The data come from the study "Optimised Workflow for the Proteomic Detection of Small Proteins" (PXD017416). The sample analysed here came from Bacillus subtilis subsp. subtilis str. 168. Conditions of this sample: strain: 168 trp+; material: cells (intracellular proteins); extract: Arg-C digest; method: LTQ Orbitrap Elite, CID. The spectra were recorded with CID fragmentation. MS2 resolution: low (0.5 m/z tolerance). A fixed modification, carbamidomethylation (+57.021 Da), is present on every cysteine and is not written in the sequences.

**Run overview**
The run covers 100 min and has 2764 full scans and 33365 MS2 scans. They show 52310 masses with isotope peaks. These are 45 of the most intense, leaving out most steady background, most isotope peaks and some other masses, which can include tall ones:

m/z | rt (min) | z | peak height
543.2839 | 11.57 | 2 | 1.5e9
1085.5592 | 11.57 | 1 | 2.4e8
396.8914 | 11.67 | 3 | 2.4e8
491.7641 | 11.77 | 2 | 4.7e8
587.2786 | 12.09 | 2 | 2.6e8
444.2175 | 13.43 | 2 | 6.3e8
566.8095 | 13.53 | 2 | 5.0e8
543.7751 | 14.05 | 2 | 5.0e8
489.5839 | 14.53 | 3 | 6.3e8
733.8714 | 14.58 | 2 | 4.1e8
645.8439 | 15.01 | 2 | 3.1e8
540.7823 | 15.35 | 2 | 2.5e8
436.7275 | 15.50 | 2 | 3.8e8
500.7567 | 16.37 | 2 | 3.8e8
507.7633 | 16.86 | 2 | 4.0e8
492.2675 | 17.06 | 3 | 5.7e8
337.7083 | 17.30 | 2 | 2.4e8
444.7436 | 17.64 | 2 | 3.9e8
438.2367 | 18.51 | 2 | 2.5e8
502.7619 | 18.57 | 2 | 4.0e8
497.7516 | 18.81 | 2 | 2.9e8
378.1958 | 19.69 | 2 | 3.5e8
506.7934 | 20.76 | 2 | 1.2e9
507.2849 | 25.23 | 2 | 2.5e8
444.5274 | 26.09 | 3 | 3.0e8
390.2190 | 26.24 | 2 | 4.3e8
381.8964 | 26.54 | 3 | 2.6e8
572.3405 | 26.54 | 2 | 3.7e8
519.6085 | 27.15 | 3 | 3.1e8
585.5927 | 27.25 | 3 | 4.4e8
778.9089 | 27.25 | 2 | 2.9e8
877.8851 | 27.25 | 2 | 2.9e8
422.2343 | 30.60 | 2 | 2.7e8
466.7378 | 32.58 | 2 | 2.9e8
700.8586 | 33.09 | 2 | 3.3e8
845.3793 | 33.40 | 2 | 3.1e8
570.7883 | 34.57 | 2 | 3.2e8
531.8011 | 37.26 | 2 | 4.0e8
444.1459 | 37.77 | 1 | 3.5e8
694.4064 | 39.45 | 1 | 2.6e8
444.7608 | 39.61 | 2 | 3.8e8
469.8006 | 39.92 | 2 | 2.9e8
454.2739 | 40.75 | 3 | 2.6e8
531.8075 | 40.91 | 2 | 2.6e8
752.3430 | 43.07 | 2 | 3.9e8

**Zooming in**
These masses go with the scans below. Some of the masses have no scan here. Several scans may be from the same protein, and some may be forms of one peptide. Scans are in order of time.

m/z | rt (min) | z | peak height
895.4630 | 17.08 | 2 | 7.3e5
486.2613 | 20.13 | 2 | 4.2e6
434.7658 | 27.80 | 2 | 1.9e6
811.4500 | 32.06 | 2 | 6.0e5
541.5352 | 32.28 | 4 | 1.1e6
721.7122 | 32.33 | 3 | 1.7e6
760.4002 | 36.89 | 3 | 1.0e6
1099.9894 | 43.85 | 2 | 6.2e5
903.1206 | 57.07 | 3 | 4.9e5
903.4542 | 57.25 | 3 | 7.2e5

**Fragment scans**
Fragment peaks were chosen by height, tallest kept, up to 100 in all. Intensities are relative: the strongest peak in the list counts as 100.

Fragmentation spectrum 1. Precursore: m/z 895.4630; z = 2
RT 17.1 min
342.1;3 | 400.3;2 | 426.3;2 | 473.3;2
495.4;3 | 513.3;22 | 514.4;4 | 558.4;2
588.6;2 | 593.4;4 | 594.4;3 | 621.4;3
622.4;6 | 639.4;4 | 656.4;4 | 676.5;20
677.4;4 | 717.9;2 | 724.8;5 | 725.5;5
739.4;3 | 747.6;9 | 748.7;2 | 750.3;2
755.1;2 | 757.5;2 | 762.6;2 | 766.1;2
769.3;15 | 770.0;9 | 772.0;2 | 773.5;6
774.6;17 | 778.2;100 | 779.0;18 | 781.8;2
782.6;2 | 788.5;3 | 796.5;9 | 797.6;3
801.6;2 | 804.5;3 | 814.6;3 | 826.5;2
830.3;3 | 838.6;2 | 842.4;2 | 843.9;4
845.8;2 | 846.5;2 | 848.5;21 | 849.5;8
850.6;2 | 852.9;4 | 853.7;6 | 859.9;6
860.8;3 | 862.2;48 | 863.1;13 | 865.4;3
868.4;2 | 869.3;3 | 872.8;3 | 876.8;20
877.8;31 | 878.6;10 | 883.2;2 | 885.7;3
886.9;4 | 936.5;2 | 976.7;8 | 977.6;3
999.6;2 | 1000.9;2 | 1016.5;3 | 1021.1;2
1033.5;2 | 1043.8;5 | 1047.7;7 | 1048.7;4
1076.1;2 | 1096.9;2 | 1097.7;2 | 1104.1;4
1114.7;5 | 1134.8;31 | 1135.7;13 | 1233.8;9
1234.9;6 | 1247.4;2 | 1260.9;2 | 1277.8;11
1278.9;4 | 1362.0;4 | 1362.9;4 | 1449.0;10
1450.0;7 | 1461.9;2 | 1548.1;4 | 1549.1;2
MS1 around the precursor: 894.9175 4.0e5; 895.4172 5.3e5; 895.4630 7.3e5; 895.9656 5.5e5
Annotated peaks: 495.4 y5-H2O | 513.3 y5 | 514.4 y5 13C | 639.4 b6-NH3 | 656.4 b6 | 676.5 y6 | 677.4 y6 13C | 725.5 b7-H2O | 747.6 y7 | 748.7 y7 13C | 774.6 y15++ | 796.5 b8-H2O | 814.6 b8 | 838.6 y16++ | 848.5 y8 | 849.5 y8 13C | 976.7 y9 | 977.6 y9 13C | 1043.8 b10 | 1047.7 y10 | 1048.7 y10 13C | 1114.7 b11 | 1134.8 y11 | 1135.7 y11 13C | 1233.8 y12 | 1234.9 y12 13C | 1277.8 b12 | 1278.9 b12 13C | 1362.0 y13 | 1449.0 y14 | 1450.0 y14 13C | 1461.9 b14
Candidate: NQVSQVSAKTAYPSPGR - 99%
From: Carbamoyl phosphate synthase pyrimidine-specific small chain (pyrAA, P25993)

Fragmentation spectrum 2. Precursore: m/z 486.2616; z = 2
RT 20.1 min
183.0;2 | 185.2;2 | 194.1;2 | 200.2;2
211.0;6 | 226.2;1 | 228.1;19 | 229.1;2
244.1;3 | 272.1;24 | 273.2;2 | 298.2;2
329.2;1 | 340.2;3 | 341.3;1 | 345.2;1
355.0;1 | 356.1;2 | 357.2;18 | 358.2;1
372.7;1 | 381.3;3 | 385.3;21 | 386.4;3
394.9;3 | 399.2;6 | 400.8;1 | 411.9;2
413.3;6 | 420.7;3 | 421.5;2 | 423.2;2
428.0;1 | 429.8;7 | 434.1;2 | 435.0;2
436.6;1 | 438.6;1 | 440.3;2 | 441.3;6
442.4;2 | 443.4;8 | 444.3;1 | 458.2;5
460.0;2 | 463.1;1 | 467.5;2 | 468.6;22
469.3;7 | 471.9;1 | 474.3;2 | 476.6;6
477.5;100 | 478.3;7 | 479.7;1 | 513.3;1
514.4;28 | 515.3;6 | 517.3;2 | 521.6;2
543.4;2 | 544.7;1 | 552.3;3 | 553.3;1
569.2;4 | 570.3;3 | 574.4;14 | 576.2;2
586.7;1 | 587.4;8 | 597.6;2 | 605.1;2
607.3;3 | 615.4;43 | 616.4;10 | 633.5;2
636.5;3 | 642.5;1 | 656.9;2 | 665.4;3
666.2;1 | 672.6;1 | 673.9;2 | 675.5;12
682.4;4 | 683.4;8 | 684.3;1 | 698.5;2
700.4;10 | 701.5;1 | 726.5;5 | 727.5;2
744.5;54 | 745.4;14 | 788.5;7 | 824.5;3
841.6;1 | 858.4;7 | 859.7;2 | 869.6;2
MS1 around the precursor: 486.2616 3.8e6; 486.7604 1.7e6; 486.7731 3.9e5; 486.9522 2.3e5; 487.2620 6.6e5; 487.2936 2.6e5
Annotated peaks: 228.1 b2 | 272.1 y2 | 340.2 b3-NH3 | 357.2 b3 | 358.2 b3 13C | 385.3 y3 | 386.4 y3 13C | 441.3 b4-NH3 | 442.4 b4-NH3 13C | 458.2 b4 | 477.5 parent-H2O++ | 514.4 y4 | 515.3 y4 13C | 569.2 b5-H2O | 587.4 b5 | 615.4 y5 | 616.4 y5 13C | 682.4 b6-H2O | 683.4 b6-NH3 | 684.3 b6-NH3 13C | 700.4 b6 | 701.5 b6 13C | 726.5 y6-H2O | 727.5 y6-H2O 13C | 744.5 y6 | 745.4 y6 13C | 858.4 y7
Candidate: LNETELPR - 99%
From: Carbamoyl phosphate synthase pyrimidine-specific small chain (pyrAA, P25993)

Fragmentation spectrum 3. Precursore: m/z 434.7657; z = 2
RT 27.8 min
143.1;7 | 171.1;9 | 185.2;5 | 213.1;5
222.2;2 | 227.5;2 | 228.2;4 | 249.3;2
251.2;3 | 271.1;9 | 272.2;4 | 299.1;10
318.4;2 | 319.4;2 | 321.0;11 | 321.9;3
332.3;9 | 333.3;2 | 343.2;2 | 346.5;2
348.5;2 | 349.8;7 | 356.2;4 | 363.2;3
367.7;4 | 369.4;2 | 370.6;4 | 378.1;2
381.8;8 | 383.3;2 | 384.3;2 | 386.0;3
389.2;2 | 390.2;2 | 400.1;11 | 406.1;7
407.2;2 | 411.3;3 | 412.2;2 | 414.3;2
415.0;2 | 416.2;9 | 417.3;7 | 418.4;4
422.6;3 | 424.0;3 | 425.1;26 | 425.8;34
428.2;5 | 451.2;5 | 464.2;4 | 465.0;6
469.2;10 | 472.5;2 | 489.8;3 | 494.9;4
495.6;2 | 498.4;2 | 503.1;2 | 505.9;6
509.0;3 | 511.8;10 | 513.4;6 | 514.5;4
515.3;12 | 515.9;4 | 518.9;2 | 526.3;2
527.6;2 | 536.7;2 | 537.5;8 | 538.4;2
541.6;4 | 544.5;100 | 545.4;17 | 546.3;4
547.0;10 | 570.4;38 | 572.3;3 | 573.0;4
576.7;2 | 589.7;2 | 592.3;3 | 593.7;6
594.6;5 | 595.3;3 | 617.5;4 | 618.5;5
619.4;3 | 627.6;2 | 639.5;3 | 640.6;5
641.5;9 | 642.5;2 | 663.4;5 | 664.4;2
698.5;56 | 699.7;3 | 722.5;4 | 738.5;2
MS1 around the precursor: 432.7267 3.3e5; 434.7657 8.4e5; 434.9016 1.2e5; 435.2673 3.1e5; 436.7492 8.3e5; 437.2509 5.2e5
Annotated peaks: 171.1 b2 | 271.1 a4 | 299.1 b4 | 356.2 b5 | 400.1 y4 | 425.8 parent-H2O++ | 469.2 b6 | 513.4 y5 | 570.4 y6 | 641.5 y7 | 642.5 y7 13C | 698.5 y8 | 699.7 y8 13C | 722.5 b9
Candidate: GLGAGLPGVK - 98%
From: Serine/threonine-protein kinase RsbT (rsbT, P42411)

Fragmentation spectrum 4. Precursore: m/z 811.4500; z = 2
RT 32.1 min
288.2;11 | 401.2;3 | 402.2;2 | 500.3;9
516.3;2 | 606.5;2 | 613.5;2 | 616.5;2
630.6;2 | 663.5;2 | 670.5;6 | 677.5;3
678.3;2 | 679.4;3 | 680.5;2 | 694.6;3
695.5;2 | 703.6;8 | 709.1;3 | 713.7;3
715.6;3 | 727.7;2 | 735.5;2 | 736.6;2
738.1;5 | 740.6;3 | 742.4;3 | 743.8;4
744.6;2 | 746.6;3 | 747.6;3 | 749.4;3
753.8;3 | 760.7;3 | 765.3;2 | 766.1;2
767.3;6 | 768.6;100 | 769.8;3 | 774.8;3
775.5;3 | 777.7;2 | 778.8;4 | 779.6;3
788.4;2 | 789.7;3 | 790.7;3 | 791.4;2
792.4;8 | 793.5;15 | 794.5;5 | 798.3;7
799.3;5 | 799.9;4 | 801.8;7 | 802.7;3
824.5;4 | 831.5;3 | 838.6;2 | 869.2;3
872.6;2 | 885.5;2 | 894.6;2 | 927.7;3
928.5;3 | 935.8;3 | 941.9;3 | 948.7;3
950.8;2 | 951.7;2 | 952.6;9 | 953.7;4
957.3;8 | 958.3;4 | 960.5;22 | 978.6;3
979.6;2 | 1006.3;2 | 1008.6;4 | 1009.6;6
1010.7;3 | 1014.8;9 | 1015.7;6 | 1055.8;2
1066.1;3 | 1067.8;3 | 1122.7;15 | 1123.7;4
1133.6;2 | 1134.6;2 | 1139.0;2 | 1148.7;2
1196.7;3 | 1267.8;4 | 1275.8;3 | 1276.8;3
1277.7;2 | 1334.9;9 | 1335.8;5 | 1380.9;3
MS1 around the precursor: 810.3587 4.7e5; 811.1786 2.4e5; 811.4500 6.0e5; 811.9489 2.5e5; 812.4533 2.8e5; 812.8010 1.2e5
Annotated peaks: 288.2 y2 | 500.3 y4 | 613.5 y5 | 824.5 y8 | 838.6 b8-NH3 | 952.6 y9 or b9 | 1009.6 b10 | 1010.7 b10 13C | 1122.7 b11 | 1123.7 b11 13C | 1196.7 y11 | 1334.9 b13 | 1335.8 b13 13C | 1380.9 y13
Candidate: KIIAEDQGPGIPDIR - 99%
From: Serine/threonine-protein kinase RsbT (rsbT, P42411)

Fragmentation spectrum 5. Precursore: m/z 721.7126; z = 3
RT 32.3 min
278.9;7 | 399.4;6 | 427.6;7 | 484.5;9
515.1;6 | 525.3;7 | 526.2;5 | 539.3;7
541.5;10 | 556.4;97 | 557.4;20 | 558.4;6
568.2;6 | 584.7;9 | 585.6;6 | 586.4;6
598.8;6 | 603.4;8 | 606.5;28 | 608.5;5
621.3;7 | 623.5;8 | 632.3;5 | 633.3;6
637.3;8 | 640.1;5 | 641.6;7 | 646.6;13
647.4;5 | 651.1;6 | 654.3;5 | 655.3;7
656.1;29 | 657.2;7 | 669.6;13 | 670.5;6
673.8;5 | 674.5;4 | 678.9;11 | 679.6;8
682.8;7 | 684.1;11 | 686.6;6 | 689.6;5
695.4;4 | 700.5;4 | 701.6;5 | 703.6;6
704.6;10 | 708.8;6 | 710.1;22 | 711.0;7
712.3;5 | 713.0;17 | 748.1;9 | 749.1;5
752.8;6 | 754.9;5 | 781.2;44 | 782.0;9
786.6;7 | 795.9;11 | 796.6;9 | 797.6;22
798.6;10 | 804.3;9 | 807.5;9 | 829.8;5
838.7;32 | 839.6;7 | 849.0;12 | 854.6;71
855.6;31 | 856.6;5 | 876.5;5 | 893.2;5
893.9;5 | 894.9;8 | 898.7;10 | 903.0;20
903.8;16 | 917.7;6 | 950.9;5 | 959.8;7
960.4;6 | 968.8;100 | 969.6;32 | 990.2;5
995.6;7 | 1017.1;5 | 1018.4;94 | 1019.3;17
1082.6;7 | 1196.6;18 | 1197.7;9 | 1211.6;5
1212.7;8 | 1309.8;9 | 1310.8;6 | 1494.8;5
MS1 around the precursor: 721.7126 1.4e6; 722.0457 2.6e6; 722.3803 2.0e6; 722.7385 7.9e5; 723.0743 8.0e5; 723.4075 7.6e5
Annotated peaks: 399.4 y8++ | 484.5 y10++ | 541.5 y12++ | 556.4 y5 | 557.4 y5 13C | 584.7 y13++ | 586.4 b5-NH3 | 598.8 b12++ | 603.4 b5 | 646.6 b13-H2O++ | 669.6 y6 | 670.5 y6 13C | 678.9 y15++ | 684.1 b14++ | 748.1 b16++ | 781.2 y17++ | 797.6 y8 | 798.6 y8 13C | 804.3 b17++ | 807.5 b7 | 838.7 y18++ | 854.6 y9 | 855.6 y9 13C | 876.5 b8-H2O | 903.0 y19++ | 968.8 y20++ | 1018.4 y21++ | 1082.6 b10 | 1196.6 b12 | 1197.7 b12 13C | 1309.8 b13 | 1310.8 b13 13C | 1494.8 b16
Candidate: KVMEDGFSTSGGLGAGLPGVKR - 99%
From: Serine/threonine-protein kinase RsbT (rsbT, P42411)

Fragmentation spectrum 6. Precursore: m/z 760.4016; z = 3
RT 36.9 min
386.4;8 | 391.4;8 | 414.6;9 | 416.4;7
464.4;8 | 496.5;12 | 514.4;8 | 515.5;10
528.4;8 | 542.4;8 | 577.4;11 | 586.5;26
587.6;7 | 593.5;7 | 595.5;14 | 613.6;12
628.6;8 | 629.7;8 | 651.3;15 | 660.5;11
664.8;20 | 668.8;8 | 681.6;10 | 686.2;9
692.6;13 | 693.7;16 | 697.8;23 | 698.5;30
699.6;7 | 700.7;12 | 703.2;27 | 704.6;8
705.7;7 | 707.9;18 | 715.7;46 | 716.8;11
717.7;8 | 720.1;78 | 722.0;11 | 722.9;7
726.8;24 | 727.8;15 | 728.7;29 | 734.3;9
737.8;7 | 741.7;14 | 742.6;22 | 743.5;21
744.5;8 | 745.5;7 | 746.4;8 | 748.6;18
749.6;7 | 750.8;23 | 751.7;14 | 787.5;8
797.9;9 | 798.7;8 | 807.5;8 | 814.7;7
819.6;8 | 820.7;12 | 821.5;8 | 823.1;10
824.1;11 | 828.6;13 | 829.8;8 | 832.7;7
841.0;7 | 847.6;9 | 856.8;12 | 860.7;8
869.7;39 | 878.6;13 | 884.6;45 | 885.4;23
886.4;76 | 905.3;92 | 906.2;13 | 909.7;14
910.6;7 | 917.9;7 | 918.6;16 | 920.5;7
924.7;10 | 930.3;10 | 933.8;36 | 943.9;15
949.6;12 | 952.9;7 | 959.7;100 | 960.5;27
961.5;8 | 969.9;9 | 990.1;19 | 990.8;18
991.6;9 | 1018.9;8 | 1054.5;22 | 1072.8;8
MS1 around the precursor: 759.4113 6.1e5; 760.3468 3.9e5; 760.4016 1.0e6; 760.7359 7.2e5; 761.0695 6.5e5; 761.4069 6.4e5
Annotated peaks: 416.4 y3 | 515.5 y4 | 542.4 b6 | 586.5 y5 | 587.6 y5 13C | 668.8 b14++ | 681.6 y12++ | 715.7 y6 | 716.8 y6 13C | 828.6 y7 | 829.8 y7 13C | 841.0 y15++ | 847.6 b17++ or b9 | 869.7 y16++ | 918.6 b10 | 933.8 y17++ | 990.1 y18++ | 1072.8 y9
Candidate: TAGALKGTFASSDEDIEAVLKR - 99%
From: Carbamoyl phosphate synthase pyrimidine-specific small chain (pyrAA, P25993)

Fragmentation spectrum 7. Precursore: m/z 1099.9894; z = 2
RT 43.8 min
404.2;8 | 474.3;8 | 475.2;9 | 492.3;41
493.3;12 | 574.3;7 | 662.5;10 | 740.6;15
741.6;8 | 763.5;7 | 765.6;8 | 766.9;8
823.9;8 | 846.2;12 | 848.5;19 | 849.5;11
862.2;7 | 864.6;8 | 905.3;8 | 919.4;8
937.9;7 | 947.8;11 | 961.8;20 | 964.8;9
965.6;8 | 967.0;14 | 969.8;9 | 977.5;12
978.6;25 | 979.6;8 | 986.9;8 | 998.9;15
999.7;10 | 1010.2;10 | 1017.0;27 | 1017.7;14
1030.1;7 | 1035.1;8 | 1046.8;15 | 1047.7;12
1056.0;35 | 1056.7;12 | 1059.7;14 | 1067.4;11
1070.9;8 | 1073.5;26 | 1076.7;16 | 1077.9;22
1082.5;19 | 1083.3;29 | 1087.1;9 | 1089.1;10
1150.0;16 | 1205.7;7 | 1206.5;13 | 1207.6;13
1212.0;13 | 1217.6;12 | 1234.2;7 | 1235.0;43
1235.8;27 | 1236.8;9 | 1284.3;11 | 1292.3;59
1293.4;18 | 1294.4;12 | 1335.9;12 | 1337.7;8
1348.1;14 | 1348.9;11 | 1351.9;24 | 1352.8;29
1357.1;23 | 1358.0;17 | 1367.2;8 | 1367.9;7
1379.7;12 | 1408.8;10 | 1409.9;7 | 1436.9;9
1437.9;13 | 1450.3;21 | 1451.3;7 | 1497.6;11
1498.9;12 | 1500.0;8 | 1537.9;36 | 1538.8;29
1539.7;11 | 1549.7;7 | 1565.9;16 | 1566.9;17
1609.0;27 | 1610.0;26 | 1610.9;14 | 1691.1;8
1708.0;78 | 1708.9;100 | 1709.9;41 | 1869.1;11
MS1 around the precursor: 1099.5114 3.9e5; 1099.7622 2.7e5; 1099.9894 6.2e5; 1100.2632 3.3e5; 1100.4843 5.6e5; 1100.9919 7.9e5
Annotated peaks: 474.3 y4-H2O | 492.3 y4 | 493.3 y4 13C | 574.3 y5-NH3 | 662.5 y6 | 763.5 b6 | 848.5 y8 | 849.5 y8 13C | 864.6 b7 | 965.6 b8 | 977.5 y9 | 1056.0 b18++ | 1076.7 b9-H2O | 1205.7 b10-NH3 | 1335.9 y12 | 1351.9 b11 | 1408.8 b12 | 1409.9 b12 13C | 1436.9 y13 | 1537.9 b13 | 1538.8 b13 13C | 1565.9 y14 | 1566.9 y14 13C | 1609.0 b14 | 1610.0 b14 13C | 1708.0 b15 | 1708.9 b15 13C
Candidate: FIEMIETTEKEGEAVCQNA - 99%
From: Carbamoyl phosphate synthase pyrimidine-specific small chain (pyrAA, P25993)

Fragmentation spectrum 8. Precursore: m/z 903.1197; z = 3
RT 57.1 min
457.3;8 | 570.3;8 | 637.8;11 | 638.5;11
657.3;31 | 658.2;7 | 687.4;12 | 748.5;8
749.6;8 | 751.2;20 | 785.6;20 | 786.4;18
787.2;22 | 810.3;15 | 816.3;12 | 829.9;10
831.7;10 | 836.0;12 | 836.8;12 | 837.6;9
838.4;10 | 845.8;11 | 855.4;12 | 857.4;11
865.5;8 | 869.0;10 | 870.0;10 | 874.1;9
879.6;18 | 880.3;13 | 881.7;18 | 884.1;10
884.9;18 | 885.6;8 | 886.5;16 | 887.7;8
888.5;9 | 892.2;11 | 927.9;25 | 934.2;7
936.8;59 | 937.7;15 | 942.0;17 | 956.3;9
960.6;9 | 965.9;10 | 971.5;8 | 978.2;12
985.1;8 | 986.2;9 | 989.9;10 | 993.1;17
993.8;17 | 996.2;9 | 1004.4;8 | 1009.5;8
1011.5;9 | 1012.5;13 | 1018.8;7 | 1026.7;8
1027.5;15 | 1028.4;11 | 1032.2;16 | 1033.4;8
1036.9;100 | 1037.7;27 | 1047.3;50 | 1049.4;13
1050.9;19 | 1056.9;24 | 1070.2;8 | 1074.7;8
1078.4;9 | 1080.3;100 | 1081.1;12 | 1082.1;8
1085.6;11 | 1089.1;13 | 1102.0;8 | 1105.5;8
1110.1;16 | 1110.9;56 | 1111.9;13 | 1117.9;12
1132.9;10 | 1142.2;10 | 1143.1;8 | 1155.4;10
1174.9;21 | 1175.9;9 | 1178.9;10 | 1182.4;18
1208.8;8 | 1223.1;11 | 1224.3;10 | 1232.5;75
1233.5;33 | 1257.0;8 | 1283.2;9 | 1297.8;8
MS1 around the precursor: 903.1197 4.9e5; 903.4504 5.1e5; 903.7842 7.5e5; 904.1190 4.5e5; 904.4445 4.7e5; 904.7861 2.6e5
Annotated peaks: 751.2 y13++ | 836.0 y15++ | 865.5 y23+++ | 879.6 y16++ | 936.8 y17++ | 993.1 y18++ | 1036.9 y19++ | 1110.1 y20++ | 1117.9 b21++ | 1174.9 y21++ | 1232.5 y22++ | 1297.8 y23++ or y11-NH3
Candidate: LMDEFSLNSVAGEGTEIQAIKWLR - 99%
From: Serine/threonine-protein kinase RsbT (rsbT, P42411)

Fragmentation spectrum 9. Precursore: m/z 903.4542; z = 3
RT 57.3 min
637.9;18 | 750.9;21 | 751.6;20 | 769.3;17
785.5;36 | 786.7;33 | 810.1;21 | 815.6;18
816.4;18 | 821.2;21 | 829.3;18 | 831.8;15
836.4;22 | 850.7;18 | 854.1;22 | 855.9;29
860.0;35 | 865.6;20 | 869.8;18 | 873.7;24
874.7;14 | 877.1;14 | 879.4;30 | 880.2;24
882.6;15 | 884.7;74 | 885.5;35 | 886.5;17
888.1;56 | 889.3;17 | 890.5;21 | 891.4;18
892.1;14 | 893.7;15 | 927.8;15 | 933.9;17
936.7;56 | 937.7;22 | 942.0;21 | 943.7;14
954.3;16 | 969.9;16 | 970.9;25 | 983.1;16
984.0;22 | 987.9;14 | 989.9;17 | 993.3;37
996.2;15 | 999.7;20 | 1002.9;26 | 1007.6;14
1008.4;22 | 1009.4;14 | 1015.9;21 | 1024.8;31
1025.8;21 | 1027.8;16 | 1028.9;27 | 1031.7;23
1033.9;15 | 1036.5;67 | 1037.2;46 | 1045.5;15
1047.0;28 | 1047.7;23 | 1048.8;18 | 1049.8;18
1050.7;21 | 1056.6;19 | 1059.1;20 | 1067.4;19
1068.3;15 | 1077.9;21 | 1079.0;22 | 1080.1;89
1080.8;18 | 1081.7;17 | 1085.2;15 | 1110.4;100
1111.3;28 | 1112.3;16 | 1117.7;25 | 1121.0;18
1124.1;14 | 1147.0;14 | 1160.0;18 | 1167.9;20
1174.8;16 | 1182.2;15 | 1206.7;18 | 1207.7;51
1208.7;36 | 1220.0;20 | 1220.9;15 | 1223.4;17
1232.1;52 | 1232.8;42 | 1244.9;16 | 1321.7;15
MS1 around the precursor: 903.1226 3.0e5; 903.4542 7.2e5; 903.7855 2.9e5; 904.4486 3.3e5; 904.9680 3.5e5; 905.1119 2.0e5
Annotated peaks: 836.4 y15++ or b7 | 936.7 y17++ | 993.3 y18++ | 1027.8 y8 | 1036.5 y19++ | 1110.4 y20++ | 1117.7 b21++ | 1174.8 y21++ | 1207.7 b11 | 1208.7 b11 13C | 1232.1 y22++
Candidate: LMDEFSLNSVAGEGTEIQAIKWLR selected as M+1 - 85%; else LMDEFSLN(+0.98)SVAGEGTEIQAIKWLR - 10%
From: Serine/threonine-protein kinase RsbT (rsbT, P42411)

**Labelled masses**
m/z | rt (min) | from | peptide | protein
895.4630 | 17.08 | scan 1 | NQVSQVSAKTAYPSPGR | pyrAA
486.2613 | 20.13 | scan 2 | LNETELPR | pyrAA
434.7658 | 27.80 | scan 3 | GLGAGLPGVK | rsbT
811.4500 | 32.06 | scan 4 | KIIAEDQGPGIPDIR | rsbT
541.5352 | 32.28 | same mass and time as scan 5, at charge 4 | KVMEDGFSTSGGLGAGLPGVKR | rsbT
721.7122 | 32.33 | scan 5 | KVMEDGFSTSGGLGAGLPGVKR | rsbT
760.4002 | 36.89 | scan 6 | TAGALKGTFASSDEDIEAVLKR | pyrAA
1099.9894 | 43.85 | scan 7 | FIEMIETTEKEGEAVCQNA | pyrAA
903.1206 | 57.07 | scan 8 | LMDEFSLNSVAGEGTEIQAIKWLR | rsbT
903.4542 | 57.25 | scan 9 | LMDEFSLNSVAGEGTEIQAIKWLR selected as M+1 | rsbT

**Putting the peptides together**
- Scans 1, 2, 6 and 7: 4 peptides of Carbamoyl phosphate synthase pyrimidine-specific small chain (pyrAA, P25993). These scans cover residues 122-168 and 346-364 of its 364 residues.
- Scans 3, 4, 5, 8 and 9: 4 peptides of Serine/threonine-protein kinase RsbT (rsbT, P42411). These scans cover residues 73-133 of its 133 residues.